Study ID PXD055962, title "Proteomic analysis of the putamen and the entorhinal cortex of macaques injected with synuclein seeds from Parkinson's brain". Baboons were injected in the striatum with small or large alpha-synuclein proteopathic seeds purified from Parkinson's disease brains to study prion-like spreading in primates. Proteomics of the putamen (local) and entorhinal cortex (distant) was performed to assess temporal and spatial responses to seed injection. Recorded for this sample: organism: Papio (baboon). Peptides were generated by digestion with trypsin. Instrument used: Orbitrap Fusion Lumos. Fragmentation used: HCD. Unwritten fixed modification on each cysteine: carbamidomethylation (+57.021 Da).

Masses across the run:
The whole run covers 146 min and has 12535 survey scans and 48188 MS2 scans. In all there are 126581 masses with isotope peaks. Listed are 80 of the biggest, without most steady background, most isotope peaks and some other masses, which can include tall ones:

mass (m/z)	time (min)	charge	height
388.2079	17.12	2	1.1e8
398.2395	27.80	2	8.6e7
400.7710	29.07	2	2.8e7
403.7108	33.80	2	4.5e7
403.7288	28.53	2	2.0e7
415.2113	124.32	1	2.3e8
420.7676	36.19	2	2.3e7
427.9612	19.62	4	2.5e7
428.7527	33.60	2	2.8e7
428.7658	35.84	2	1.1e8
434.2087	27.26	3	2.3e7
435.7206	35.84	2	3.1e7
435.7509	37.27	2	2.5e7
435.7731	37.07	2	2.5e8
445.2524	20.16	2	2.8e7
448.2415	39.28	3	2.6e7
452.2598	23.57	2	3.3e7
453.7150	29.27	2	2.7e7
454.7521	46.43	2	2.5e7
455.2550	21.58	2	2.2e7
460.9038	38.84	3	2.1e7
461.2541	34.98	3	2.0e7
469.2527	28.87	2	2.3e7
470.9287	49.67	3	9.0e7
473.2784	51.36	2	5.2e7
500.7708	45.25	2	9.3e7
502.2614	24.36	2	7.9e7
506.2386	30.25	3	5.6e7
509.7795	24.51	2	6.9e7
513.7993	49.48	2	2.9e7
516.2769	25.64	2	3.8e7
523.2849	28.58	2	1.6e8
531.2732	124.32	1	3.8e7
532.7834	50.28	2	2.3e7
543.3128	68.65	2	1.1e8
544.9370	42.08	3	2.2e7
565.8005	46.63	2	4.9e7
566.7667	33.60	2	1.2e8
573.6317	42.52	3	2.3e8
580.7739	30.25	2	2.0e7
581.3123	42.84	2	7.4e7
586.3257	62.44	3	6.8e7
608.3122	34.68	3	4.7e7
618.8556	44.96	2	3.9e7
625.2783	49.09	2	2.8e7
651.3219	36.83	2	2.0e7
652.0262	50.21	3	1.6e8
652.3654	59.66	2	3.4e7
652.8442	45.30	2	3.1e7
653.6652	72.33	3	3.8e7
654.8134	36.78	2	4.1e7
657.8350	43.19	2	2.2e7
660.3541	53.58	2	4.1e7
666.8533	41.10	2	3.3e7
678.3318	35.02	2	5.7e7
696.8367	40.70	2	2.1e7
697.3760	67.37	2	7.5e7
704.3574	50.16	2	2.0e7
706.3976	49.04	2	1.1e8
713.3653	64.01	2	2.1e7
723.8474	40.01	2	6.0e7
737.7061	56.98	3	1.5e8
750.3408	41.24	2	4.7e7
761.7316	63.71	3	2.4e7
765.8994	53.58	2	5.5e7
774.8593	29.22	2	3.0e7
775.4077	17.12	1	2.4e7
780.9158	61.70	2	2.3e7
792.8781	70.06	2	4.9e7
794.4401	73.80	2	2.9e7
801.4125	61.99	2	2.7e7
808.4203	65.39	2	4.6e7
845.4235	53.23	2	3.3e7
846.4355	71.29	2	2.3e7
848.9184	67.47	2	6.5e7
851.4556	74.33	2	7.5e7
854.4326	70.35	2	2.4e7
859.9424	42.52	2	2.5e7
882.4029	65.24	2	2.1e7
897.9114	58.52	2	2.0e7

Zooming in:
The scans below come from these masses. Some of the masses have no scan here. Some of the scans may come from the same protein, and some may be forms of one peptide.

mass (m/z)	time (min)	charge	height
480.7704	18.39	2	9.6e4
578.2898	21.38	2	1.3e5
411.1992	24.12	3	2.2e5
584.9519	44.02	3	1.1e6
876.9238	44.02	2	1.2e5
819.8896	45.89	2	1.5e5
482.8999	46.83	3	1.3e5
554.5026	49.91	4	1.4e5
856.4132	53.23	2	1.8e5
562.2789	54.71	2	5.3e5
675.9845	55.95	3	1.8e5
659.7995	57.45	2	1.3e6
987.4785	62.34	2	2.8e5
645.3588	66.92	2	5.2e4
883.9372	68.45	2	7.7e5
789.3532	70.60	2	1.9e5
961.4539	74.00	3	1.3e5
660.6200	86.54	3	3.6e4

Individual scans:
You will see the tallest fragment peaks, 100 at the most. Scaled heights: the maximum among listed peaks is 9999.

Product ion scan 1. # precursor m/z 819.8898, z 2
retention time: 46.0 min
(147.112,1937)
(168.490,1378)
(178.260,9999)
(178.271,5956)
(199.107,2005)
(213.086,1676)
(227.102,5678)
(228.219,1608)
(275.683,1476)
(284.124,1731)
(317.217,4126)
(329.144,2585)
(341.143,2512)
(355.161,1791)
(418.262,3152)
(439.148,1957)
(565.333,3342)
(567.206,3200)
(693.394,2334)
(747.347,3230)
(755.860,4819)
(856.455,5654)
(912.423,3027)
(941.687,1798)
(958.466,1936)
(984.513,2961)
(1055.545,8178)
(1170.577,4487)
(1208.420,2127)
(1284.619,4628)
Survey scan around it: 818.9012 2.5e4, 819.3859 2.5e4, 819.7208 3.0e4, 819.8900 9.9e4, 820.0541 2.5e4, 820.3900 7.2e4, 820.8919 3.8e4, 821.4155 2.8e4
Peptide: AGPENDAQYQFTGIK - 0.99
Identified fragments: y1 = 147.11 | int PE-CO = 199.11 | int PE = 227.10 | int GPE = 284.12 | y3 = 317.22 | int PEN = 341.14 | b4 = 355.16 | y4 = 418.26 | y5 = 565.33 | b6-NH3 = 567.21 | y6 = 693.39 | y13-NH3 2+ = 747.35 | y13 2+ = 755.86 | y7 = 856.46 | y8 = 984.51 | y9 = 1055.55 | y10 = 1170.58 | y11 = 1284.62

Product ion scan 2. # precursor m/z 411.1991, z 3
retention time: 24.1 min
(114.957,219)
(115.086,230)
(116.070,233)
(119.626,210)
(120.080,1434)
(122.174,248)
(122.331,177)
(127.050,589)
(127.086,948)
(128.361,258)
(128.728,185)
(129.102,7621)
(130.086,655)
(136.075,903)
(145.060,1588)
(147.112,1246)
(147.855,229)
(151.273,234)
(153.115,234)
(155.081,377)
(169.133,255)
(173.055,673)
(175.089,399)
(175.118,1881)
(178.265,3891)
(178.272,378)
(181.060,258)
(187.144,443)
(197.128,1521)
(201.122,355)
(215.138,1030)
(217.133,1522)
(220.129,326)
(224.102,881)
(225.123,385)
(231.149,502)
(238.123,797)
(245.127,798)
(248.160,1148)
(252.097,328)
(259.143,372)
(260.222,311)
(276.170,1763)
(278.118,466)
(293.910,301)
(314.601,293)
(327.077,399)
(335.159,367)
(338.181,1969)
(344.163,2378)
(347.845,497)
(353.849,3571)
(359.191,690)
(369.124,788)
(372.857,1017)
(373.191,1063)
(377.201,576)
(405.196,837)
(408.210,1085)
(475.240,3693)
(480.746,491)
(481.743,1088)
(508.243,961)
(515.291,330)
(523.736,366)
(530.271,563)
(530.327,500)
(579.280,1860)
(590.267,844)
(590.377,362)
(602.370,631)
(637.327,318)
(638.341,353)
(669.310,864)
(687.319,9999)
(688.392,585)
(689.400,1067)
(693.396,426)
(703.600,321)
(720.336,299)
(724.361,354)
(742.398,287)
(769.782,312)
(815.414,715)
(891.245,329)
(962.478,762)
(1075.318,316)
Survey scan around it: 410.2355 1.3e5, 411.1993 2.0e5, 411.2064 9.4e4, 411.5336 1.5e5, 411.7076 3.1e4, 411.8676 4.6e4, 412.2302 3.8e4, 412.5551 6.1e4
Peptide: DGPFKPDHYR - 0.99
Identified fragments: F immonium = 120.08 | Y immonium = 136.08 | a2 = 145.06 | b2 = 173.06 | y1 = 175.12 | y3 2+ = 238.12 | b3-H2O = 252.10 | y5-H2O 2+ = 335.16 | y2 = 338.18 | y5 2+ = 344.16 | y8 3+ = 353.85 | y9 3+ = 372.86 | y9 3+ iso1 = 373.19 | precursor-H2O 3+ = 405.20 | y6 2+ = 408.21 | y3 = 475.24 | y7 2+ = 481.74 | y8 2+ = 530.27 | y4 = 590.27 | y5-H2O = 669.31 | y5 = 687.32 | y6 = 815.41 | y7 = 962.48

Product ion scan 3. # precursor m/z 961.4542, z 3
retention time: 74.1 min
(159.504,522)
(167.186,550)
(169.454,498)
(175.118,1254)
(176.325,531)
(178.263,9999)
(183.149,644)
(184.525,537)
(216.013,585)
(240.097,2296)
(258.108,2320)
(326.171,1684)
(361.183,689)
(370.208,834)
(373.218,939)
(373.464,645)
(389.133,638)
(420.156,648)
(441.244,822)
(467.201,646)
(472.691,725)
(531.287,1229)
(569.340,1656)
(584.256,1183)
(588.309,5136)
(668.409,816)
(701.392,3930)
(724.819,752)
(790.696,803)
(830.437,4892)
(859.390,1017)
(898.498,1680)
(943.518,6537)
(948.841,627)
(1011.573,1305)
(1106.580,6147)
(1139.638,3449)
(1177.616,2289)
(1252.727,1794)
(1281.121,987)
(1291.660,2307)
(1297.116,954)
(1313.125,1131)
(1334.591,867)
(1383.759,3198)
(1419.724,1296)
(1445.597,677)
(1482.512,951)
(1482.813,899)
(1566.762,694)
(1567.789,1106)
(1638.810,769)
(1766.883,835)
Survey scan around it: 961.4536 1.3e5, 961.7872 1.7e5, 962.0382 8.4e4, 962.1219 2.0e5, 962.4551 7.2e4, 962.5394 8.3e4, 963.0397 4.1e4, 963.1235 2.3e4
Peptide: EQPLDEEM[+15.9949]KEAFQNAYLELGGLGER - 0.99
Identified fragments: y1 = 175.12 | b2-H2O = 240.10 | b2 = 258.11 | int PLD = 326.17 | y3 = 361.18 | y5 = 531.29 | int PLDEE = 584.26 | y6 = 588.31 | y7 = 701.39 | y8 = 830.44 | y9 = 943.52 | y10 = 1106.58 | y11 = 1177.62 | y23-CH4SO 2+ = 1281.12 | y12 = 1291.66 | y23 2+ = 1313.13 | y13 = 1419.72

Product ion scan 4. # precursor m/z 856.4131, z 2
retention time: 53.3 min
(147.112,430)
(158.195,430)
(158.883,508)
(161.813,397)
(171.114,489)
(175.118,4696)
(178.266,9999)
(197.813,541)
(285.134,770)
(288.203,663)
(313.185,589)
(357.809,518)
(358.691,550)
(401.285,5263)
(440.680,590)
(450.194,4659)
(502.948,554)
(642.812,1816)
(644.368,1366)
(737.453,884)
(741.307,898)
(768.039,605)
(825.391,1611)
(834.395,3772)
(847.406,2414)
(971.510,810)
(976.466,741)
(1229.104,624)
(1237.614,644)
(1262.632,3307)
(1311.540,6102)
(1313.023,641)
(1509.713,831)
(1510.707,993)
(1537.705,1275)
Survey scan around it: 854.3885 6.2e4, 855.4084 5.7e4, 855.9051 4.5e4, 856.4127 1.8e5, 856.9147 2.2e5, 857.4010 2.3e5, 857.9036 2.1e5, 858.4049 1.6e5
Peptide: IGAADYQPTEQDILR with a sodium ion in place of a proton (+21.982 Da) (unlocalised) - 0.90
Identified fragments: b2 = 171.11 | y1 = 175.12 | y2 = 288.20 | b4 = 313.19 | y3 = 401.29 | b5 = 450.19 | y5 = 644.37 | b7 = 741.31 | precursor-H2O 2+ = 847.41 | y8 = 971.51 | y10 = 1262.63 | b12 = 1311.54 | a14 = 1509.71 | a14 iso1 = 1510.71 | b14 = 1537.71

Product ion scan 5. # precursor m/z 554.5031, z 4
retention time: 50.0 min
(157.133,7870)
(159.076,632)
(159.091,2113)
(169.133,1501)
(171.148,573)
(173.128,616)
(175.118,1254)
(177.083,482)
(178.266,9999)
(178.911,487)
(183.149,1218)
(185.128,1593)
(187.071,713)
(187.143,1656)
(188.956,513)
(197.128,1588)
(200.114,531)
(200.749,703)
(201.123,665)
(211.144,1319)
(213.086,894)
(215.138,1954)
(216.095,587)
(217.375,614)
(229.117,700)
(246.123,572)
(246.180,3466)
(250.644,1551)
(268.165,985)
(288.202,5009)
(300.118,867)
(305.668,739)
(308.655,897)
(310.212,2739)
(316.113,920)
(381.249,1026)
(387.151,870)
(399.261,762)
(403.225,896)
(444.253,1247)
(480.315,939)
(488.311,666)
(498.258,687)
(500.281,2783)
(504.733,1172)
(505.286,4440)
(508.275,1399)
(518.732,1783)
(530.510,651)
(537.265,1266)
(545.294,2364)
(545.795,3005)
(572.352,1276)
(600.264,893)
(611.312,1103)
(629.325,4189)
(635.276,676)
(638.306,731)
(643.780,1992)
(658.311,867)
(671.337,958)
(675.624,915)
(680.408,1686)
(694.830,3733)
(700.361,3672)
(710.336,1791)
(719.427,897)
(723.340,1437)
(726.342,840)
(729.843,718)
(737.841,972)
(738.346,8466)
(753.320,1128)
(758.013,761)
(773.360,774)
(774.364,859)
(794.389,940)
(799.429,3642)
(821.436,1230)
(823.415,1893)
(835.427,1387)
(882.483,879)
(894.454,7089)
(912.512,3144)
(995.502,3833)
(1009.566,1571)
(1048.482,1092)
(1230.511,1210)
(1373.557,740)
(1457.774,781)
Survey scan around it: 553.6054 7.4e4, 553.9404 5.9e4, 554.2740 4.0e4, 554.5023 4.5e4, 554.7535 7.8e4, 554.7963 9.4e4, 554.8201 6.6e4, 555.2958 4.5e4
Peptide: SQHERDPWYSWDQPDLR - 0.99
Identified fragments: W immonium = 159.09 | y1 = 175.12 | b3 2+ = 177.08 | b2 = 216.10 | y4 2+ = 250.64 | y2 = 288.20 | y5-H2O 2+ = 305.67 | y3 = 403.23 | y4 = 500.28 | b8 2+ = 518.73 | b9 2+ = 600.26 | y5-NH3 = 611.31 | b5 = 638.31 | b10 2+ = 643.78 | y6-NH3 = 726.34 | b6 = 753.32
Probable second peptide in the scan: ITALDEFATK (2+), giving b2 = 215.14 | b4 = 399.26 | y6 = 710.34 | y7 = 823.42 | y8 = 894.45 | y9 = 995.50

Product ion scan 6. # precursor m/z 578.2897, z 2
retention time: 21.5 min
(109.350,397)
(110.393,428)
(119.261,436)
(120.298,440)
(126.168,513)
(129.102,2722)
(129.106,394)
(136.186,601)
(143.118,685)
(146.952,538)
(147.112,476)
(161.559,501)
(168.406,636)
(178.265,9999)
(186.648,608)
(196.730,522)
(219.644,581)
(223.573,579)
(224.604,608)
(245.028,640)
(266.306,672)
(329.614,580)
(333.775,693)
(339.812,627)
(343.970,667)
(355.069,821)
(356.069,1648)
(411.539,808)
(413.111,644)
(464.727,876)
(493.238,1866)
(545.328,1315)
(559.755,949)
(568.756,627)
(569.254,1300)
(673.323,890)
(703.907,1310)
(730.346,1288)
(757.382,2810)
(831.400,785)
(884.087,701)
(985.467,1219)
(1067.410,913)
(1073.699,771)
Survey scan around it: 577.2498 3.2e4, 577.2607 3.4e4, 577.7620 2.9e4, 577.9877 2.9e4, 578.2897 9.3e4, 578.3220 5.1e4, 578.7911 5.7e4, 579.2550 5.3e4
Peptide: AVGPTGGGGETPR - 0.90
Identified fragments: a2 = 143.12 | y10 2+ = 464.73 | y11 2+ = 493.24 | y7 = 673.32 | y8 = 730.35 | y9 = 831.40 | y11 = 985.47

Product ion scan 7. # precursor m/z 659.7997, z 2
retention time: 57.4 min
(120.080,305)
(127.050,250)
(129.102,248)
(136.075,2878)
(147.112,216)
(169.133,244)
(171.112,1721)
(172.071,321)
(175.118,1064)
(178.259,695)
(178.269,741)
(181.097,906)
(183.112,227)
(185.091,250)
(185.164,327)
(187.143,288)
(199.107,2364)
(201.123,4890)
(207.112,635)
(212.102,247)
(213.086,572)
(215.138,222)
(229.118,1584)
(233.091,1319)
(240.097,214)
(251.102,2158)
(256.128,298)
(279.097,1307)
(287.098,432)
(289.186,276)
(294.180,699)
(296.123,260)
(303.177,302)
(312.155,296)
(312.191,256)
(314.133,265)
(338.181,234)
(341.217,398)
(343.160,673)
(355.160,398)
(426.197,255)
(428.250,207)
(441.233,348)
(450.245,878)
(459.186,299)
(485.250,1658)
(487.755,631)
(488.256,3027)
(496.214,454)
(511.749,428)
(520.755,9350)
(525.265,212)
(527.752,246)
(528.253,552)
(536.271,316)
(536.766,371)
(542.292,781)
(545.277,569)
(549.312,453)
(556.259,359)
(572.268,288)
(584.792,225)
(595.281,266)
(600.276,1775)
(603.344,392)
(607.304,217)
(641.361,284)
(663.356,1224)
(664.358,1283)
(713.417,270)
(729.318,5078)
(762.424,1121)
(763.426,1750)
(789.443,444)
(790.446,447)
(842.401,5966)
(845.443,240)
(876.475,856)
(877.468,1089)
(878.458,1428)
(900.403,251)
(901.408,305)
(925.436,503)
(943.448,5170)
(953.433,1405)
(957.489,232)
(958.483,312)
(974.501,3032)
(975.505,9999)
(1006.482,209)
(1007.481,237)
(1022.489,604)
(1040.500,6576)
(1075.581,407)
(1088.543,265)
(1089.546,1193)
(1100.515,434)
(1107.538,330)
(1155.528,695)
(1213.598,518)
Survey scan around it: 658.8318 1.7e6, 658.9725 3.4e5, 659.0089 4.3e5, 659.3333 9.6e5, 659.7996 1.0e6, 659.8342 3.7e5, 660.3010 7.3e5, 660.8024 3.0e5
Peptide: YDPTIEDFYR - 0.99
Identified fragments: F immonium = 120.08 | Y immonium = 136.08 | int PT-CO = 171.11 | y1 = 175.12 | int PT-H2O = 181.10 | int DP-CO = 185.09 | int TI-CO = 187.14 | int PT = 199.11 | int DP = 213.09 | int TI = 215.14 | a2 = 251.10 | b2 = 279.10 | int PTI-H2O = 294.18 | int DPT-H2O = 296.12 | int PTI = 312.19 | int DPT = 314.13 | y2 = 338.18 | int PTIE = 441.23 | b4-H2O = 459.19 | y3 = 485.25 | y8-H2O 2+ = 511.75 | y8 2+ = 520.76 | int PTIED = 556.26 | b5-H2O = 572.27 | y4 = 600.28 | y5 = 729.32 | y6 = 842.40 | y7-H2O = 925.44 | y7 = 943.45 | y8-H2O = 1022.49 | y8 = 1040.50 | y9 = 1155.53
Probable second peptide in the scan: DLNPDVNVFQR (2+), giving b2 = 229.12 | y2 = 303.18 | b3 = 343.16 | y3 = 450.25 | y4 = 549.31 | y5 = 663.36 | y6 = 762.42 | y8 = 974.50 | y9 = 1088.54

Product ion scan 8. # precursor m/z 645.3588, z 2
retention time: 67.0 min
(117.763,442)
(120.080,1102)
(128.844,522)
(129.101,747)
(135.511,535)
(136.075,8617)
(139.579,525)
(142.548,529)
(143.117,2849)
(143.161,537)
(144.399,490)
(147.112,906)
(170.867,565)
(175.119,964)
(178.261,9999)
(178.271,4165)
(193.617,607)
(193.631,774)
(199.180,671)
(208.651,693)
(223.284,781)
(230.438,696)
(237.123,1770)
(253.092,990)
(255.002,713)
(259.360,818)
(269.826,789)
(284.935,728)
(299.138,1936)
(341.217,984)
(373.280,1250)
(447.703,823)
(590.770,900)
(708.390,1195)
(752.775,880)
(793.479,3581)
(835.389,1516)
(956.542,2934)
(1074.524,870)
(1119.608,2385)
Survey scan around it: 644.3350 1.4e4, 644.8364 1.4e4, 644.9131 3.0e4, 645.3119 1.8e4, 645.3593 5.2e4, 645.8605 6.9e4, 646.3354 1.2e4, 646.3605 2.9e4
Peptide: GLYYGSYLLLK - 0.95
Identified fragments: y1-H2O = 129.10 | Y immonium = 136.08 | a2 = 143.12 | y1 = 147.11 | y3 = 373.28 | y7 = 793.48 | y8 = 956.54 | y9 = 1119.61

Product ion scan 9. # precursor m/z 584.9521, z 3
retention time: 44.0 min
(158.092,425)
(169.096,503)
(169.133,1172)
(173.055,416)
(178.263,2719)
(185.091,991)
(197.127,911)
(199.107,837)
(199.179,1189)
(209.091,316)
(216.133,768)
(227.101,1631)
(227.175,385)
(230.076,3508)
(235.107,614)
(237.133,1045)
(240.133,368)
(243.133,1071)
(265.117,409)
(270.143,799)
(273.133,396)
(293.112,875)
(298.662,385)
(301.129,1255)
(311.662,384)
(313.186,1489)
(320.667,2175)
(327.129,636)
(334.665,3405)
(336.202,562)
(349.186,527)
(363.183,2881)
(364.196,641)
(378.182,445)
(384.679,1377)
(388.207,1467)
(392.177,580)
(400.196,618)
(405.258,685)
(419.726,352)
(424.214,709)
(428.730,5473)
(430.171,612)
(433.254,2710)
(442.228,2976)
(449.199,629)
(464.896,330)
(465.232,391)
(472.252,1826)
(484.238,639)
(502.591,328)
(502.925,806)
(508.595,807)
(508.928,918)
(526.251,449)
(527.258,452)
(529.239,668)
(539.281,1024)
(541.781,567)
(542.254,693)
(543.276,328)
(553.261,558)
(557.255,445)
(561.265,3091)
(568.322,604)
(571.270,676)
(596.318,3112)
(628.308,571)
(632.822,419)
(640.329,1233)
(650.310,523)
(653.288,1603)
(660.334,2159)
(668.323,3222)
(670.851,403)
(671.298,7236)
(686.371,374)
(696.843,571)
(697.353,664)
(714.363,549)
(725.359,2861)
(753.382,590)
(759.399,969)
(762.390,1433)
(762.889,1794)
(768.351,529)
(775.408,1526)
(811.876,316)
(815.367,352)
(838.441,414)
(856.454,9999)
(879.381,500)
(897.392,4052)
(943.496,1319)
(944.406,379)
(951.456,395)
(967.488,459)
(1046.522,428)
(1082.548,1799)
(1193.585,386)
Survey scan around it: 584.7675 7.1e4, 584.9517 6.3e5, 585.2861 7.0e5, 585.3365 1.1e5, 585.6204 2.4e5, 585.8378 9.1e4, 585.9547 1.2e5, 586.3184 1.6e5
Peptide: GGDPSKEPEPVVHYEI - 0.99
Identified fragments: int PV-CO = 169.13 | int GD = 173.06 | int PS = 185.09 | int PV = 197.13 | int EP-CO = 199.11 | int EP-H2O = 209.09 | int SK = 216.13 | int EP = 227.10 | b3 = 230.08 | int VH = 237.13 | y2-H2O = 243.13 | int YE-CO = 265.12 | int HY-CO = 273.13 | int YE = 293.11 | int HY = 301.13 | int PSK = 313.19 | b4 = 327.13 | int VVH = 336.20 | b8 2+ = 384.68 | int VHY = 400.20 | y7-H2O 2+ = 419.73 | y7 2+ = 428.73 | int HYE = 430.17 | int PVVH = 433.25 | int PSKE = 442.23 | b9 2+ = 449.20 | int KEPE = 484.24 | y13 3+ = 508.60 | y13 3+ iso1 = 508.93 | int VHYE = 529.24 | int PSKEP = 539.28 | y9 2+ = 541.78 | b6 = 542.25 | y4 = 561.27 | int PVVHY = 596.32 | b7-H2O = 653.29 | y5 = 660.33 | int PSKEPE = 668.32 | b7 = 671.30 | int PVVHYE = 725.36 | y13-H2O 2+ = 753.38 | y6 = 759.40 | y13 2+ = 762.39 | y13 2+ iso1 = 762.89 | b8 = 768.35 | y7-H2O = 838.44 | y7 = 856.45 | b9-H2O = 879.38 | b9 = 897.39 | y8-H2O = 967.49 | y9 = 1082.55 | y10-H2O = 1193.59

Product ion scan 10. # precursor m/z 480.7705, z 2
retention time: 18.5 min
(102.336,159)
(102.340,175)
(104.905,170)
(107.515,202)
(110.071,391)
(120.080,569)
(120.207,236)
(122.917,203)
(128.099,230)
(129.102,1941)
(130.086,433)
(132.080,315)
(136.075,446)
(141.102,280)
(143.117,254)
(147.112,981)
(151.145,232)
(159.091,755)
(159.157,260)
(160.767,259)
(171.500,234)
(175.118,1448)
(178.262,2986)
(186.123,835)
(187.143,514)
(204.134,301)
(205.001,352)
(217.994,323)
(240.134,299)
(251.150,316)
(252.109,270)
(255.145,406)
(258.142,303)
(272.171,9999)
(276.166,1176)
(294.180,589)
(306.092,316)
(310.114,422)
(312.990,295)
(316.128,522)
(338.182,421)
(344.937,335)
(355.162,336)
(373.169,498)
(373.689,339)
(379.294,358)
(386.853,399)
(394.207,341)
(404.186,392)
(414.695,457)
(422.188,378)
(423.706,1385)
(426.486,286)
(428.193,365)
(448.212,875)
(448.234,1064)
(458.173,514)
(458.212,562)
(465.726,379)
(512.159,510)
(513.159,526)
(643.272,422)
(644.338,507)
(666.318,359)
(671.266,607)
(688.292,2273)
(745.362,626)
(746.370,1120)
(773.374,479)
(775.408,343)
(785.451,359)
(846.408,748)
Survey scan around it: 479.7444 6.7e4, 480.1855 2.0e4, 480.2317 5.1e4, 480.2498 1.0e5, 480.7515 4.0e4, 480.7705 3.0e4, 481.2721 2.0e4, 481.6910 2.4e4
Peptide: KGILTEDGK - 0.70
Identified fragments: y1-H2O = 129.10 | y1-NH3 = 130.09 | y1 = 147.11 | b2 = 186.12 | y2 = 204.13

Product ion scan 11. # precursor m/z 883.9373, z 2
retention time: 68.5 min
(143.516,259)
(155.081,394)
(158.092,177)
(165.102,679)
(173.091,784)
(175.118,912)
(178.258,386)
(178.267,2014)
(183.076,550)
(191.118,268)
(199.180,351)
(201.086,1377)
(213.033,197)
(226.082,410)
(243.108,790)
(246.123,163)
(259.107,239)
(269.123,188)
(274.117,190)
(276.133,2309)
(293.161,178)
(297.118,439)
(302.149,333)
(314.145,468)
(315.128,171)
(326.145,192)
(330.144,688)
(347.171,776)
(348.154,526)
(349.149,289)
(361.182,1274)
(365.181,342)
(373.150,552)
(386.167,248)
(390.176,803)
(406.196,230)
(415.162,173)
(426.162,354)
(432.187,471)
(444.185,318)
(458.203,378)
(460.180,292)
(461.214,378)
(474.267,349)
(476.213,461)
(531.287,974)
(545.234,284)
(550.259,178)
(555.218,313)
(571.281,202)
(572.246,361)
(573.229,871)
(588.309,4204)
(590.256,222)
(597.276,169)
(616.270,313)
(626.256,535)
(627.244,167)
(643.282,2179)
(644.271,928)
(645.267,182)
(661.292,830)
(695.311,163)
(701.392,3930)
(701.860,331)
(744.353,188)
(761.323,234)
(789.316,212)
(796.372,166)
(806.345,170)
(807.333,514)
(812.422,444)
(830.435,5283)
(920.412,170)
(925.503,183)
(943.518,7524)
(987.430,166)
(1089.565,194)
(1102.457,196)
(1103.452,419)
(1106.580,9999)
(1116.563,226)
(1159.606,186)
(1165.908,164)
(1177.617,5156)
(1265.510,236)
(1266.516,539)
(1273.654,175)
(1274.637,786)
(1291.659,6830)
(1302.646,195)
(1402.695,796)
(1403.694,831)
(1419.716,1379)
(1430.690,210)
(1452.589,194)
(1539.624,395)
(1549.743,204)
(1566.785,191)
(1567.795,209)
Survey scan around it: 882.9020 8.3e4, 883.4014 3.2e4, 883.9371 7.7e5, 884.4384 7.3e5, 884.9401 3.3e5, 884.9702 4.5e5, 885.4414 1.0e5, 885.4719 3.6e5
Relative to scan 3, this peptide measures about 1115.48 Da lighter. The peaks in common include that scan's y6, y7, y8, y9, y10, y11, y12 and y13.
Peptide: EAFQNAYLELGGLGER - 0.99
Identified fragments: y1-NH3 = 158.09 | a2 = 173.09 | y1 = 175.12 | b2-H2O = 183.08 | b2 = 201.09 | int QN = 243.11 | int FQ = 276.13 | int QNA = 314.15 | b3-H2O = 330.14 | int AFQ = 347.17 | b3 = 348.15 | int NAY = 349.15 | y3 = 361.18 | int FQN = 390.18 | int YLE = 406.20 | b4-H2O = 458.20 | int AFQN = 461.21 | y4 = 474.27 | b4 = 476.21 | y5 = 531.29 | y6-NH3 = 571.28 | b5-H2O = 572.25 | b5-NH3 = 573.23 | y6 = 588.31 | b5 = 590.26 | b6-H2O = 643.28 | b6-NH3 = 644.27 | b6 = 661.29 | y7 = 701.39 | b7-H2O = 806.35 | b7-NH3 = 807.33 | y8-H2O = 812.42 | y8 = 830.44 | b8-NH3 = 920.41 | y9-H2O = 925.50 | y9 = 943.52 | y10 = 1106.58 | y11-H2O = 1159.61 | y11 = 1177.62 | y12-H2O = 1273.65 | y12-NH3 = 1274.64 | y12 = 1291.66 | y13-NH3 = 1402.70 | y13-NH3 iso1 = 1403.69 | y13 = 1419.72 | y14 = 1566.79 | y14 iso1 = 1567.80

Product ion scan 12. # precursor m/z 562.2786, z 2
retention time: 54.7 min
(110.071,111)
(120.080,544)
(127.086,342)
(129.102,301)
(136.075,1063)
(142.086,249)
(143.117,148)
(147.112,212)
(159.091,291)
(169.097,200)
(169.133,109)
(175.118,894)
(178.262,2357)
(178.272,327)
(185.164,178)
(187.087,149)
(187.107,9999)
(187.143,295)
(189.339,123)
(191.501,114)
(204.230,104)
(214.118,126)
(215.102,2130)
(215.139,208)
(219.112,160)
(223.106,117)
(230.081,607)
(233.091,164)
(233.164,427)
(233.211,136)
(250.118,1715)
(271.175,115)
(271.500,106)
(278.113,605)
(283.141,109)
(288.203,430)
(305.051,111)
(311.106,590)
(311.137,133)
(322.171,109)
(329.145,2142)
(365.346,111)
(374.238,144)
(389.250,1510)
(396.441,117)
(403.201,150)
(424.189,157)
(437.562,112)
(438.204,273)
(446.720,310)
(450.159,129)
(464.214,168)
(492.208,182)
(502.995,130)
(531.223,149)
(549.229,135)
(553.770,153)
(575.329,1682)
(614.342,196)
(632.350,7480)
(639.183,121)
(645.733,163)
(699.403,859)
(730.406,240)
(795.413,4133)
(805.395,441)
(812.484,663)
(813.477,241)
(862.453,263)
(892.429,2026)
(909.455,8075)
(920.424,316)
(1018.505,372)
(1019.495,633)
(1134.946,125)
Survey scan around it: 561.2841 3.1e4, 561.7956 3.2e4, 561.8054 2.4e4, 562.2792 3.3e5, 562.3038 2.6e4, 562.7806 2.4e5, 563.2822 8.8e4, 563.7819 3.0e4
Peptide: DVNYGWTIR - 0.99
Identified fragments: Y immonium = 136.08 | W immonium = 159.09 | y1 = 175.12 | a2 = 187.11 | int TI-CO = 187.14 | int VN = 214.12 | b2 = 215.10 | int TI = 215.14 | int NY-CO = 250.12 | y2-NH3 = 271.18 | int NY = 278.11 | y2 = 288.20 | b3-H2O = 311.14 | b3 = 329.15 | y3 = 389.25 | y7-NH3 2+ = 446.72 | a4 = 464.21 | b4 = 492.21 | b5-H2O = 531.22 | b5 = 549.23 | precursor-NH3 2+ = 553.77 | y4 = 575.33 | y5-H2O = 614.34 | y5 = 632.35 | y6 = 795.41 | y7-NH3 = 892.43 | y7 = 909.46

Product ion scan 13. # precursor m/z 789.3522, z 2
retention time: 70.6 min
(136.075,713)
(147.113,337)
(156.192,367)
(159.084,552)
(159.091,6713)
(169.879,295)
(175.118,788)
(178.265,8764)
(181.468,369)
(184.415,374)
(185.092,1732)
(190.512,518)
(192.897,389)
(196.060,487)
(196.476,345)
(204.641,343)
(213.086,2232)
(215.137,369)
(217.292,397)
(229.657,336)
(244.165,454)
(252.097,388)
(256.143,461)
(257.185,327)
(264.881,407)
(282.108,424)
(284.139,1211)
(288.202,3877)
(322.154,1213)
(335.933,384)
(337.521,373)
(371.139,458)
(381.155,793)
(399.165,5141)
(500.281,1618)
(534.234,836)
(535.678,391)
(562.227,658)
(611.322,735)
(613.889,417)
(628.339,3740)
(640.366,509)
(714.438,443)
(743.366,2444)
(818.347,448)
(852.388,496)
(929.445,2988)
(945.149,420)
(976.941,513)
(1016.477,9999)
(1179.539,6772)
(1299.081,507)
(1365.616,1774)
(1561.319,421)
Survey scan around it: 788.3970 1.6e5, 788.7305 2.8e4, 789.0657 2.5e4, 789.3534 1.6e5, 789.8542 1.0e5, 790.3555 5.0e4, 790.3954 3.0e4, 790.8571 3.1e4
Compared with scan 5, this peptide measures about 637.29 Da lighter. Recurring here: that scan's y1, y2 and y4.
Peptide: DPWYSWDQPDLR - 0.99
Identified fragments: Y immonium = 136.08 | W immonium = 159.09 | y1 = 175.12 | a2 = 185.09 | b2 = 213.09 | int PW-CO = 256.14 | int PW = 284.14 | y2 = 288.20 | b3-H2O = 381.16 | b3 = 399.17 | y4 = 500.28 | a4 = 534.23 | b4 = 562.23 | y5 = 628.34 | y6 = 743.37 | y7 = 929.45 | y8 = 1016.48 | y9 = 1179.54 | y10 = 1365.62

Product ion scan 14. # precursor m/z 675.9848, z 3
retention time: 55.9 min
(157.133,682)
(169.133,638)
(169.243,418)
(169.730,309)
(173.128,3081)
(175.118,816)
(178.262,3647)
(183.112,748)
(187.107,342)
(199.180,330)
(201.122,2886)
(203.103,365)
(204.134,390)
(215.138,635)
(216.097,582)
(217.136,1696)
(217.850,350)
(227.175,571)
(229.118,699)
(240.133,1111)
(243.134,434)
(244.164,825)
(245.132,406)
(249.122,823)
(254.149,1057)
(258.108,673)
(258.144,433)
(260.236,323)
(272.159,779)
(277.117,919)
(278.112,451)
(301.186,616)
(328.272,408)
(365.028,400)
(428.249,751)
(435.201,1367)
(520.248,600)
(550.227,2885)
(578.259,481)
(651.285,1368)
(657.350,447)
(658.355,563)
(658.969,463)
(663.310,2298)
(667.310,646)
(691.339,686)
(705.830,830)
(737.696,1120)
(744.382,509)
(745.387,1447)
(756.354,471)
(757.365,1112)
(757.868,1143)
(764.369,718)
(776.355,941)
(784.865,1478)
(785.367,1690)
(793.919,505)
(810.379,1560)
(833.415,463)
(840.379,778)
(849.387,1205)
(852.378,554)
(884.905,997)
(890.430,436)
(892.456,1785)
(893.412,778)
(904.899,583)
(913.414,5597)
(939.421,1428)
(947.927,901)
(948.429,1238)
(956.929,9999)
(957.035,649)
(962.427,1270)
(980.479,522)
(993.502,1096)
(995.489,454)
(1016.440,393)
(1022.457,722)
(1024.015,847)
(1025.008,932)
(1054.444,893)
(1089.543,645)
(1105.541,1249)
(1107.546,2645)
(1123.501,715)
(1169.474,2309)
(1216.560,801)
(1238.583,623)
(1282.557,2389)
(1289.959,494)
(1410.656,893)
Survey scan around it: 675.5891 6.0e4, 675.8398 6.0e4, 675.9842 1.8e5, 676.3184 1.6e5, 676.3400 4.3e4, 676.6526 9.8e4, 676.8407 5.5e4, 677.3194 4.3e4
Peptide: ISGAEGTKLDDEFLDMER - 0.99
Identified fragments: a2 = 173.13 | y1 = 175.12 | b2-H2O = 183.11 | b2 = 201.12 | int SGA = 216.10 | int LD = 229.12 | b3-H2O = 240.13 | int EF-CO = 249.12 | int GAE = 258.11 | b3 = 258.14 | int EF = 277.12 | y3 = 435.20 | y4 = 550.23 | y5 = 663.31 | y11 2+ = 705.83 | b8 = 744.38 | y12 2+ = 756.35 | y13-NH3 2+ = 776.36 | y13 2+ = 784.87 | y13 2+ iso1 = 785.37 | y6 = 810.38 | y14-H2O 2+ = 840.38 | y14 2+ = 849.39 | y15 2+ = 884.91 | y16-NH3 2+ = 904.90 | y16 2+ = 913.41 | y7 = 939.42 | y17-H2O 2+ = 947.93 | y17-H2O 2+ iso1 = 948.43 | y17 2+ = 956.93 | y8 = 1054.44 | y9 = 1169.47 | b12 = 1216.56 | y10 = 1282.56 | y11 = 1410.66
Probable second peptide in the scan: IMNTFSVMPSPK (2+), giving y2 = 244.16 | b2 = 245.13 | y4 = 428.25 | y6 = 658.36 | y7 = 745.39 | y8 = 892.46 | y9 = 993.50 | y10 = 1107.55 | y11 = 1238.58

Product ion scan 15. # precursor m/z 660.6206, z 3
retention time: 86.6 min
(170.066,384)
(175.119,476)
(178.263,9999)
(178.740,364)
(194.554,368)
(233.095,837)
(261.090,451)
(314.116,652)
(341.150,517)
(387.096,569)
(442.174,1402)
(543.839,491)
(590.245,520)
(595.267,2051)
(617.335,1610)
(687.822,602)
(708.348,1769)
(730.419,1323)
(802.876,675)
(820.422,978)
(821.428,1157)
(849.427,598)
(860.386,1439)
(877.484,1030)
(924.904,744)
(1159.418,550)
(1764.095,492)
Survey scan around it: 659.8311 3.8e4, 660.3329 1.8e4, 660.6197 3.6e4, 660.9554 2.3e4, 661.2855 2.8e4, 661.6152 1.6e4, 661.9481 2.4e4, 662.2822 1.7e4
Peptide: MEDTEPFSAELLSAMMR + a sodium ion in place of a proton (+21.982 Da) (site open) - 0.90
Identified fragments: y1 = 175.12 | a2 = 233.10 | b2 = 261.09 | y5 = 595.27 | y12 2+ = 687.82 | y6 = 708.35 | y14 2+ = 802.88 | y7 = 821.43 | y15 2+ = 860.39 | y16 2+ = 924.90 | b10 = 1159.42

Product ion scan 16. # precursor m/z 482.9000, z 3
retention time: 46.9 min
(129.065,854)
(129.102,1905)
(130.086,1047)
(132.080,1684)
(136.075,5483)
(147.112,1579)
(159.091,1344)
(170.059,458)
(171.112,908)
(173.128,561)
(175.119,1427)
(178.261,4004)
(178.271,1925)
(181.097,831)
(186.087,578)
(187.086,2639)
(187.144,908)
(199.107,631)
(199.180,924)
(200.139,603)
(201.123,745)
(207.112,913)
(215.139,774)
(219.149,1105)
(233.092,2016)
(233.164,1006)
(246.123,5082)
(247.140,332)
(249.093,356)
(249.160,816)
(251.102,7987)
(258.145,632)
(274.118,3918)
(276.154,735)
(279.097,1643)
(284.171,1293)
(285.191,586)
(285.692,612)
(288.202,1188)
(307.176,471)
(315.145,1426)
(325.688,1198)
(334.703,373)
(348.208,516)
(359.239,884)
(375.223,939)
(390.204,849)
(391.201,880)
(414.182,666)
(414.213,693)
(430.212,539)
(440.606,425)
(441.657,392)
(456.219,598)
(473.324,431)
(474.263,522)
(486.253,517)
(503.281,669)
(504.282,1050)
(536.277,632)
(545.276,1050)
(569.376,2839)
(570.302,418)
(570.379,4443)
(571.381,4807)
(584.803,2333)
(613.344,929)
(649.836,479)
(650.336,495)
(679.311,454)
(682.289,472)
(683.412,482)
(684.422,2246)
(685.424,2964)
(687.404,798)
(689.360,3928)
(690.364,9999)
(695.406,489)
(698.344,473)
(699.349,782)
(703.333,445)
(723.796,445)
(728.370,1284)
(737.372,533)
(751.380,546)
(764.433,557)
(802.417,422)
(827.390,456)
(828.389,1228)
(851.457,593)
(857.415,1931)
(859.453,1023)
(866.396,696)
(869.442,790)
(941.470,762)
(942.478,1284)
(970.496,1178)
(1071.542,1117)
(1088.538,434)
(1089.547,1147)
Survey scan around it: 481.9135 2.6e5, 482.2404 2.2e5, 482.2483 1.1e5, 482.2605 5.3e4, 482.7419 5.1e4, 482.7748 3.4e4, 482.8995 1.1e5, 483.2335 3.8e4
Relative to scan 7, this peptide measures about 128.09 Da heavier. Recurring here: scan 7's b2. Moved by the same mass: scan 7's y3 to 613.34 (y4 here), y4 to 728.37 (y5 here), y5 to 857.42 (y6 here), y6 to 970.50 (y7 here), y7 to 1071.54 (y8 here).
Peptide: YDPTIEDFYRK - 0.99
Identified fragments: y1-H2O = 129.10 | y1-NH3 = 130.09 | Y immonium = 136.08 | y1 = 147.11 | a2 = 251.10 | b2 = 279.10 | y4 2+ = 307.18 | y9 3+ = 390.20 | y8 2+ = 536.28 | y9 2+ = 584.80 | y4 = 613.34 | y5 = 728.37 | y6 = 857.42 | y7 = 970.50 | y8 = 1071.54

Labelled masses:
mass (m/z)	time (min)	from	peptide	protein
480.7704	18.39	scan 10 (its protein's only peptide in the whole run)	KGILTEDGK (uncertain)	Coagulation factor V (A0A2I3MVE4), if the peptide is right (rests on one peptide)
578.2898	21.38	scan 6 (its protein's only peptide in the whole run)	AVGPTGGGGETPR	TMEM245 (rests on one peptide)
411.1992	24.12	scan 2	DGPFKPDHYR	AHCY
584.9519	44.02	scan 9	GGDPSKEPEPVVHYEI	NADH dehydrogenase [ubiquinone] 1 beta subcomplex subunit 8, mitochondrial (A0A8I5NAR1)
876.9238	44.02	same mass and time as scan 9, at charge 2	GGDPSKEPEPVVHYEI	NADH dehydrogenase [ubiquinone] 1 beta subcomplex subunit 8, mitochondrial (A0A8I5NAR1)
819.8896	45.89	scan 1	AGPENDAQYQFTGIK	ATP synthase membrane subunit DAPIT (A0A096MSB1)
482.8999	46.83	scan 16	YDPTIEDFYRK	RAP2B
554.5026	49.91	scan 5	SQHERDPWYSWDQPDLR	NADH dehydrogenase [ubiquinone] 1 beta subcomplex subunit 8, mitochondrial (A0A8I5NAR1)
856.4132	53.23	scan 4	IGAADYQPTEQDILR + a sodium ion in place of a proton (+21.982 Da) (site open)	Guanine nucleotide-binding protein G(o) subunit alpha (A0A2I3MEU8)
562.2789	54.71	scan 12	DVNYGWTIR	cytb
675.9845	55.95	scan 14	ISGAEGTKLDDEFLDMER	SH3GL3
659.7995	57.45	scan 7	YDPTIEDFYR	RAP2B
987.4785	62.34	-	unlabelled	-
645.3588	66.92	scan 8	GLYYGSYLLLK	cytb
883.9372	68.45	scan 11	EAFQNAYLELGGLGER	ATP1A3
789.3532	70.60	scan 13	DPWYSWDQPDLR	NADH dehydrogenase [ubiquinone] 1 beta subcomplex subunit 8, mitochondrial (A0A8I5NAR1)
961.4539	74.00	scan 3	EQPLDEEM[+15.9949]KEAFQNAYLELGGLGER	ATP1A3
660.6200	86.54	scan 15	MEDTEPFSAELLSAMMR, carrying a sodium ion in place of a proton (+21.982 Da) at an undetermined site	Guanine nucleotide-binding protein G(o) subunit alpha (A0A2I3MEU8)

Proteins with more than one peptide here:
- Scans 3 and 11: 2 peptides of Sodium/potassium-transporting ATPase subunit alpha (ATP1A3, A0A2I3LDI5, Papio anubis). These scans cover residues 530-554 of its 1026 residues.
- Scans 4 and 15: 2 peptides of Guanine nucleotide-binding protein G(o) subunit alpha (A0A2I3MEU8, Papio anubis). These scans cover residues 114-130 and 163-177 of its 354 residues.
- Scans 5, 9 and 13: 3 peptides of NADH dehydrogenase [ubiquinone] 1 beta subcomplex subunit 8, mitochondrial (A0A8I5NAR1, Papio anubis). These scans cover residues 82-98 and 171-186 of its 186 residues.
- Scans 7 and 16: 2 peptides of Ras-related protein Rap-2 (RAP2B, A0A096N9G0, Papio anubis). These scans cover residues 32-42 of its 183 residues.
- Scans 8 and 12: 2 peptides of Cytochrome b (cytb, A0A1W2KER5, Papio anubis). These scans cover residues 72-80 and 101-111 of its 380 residues.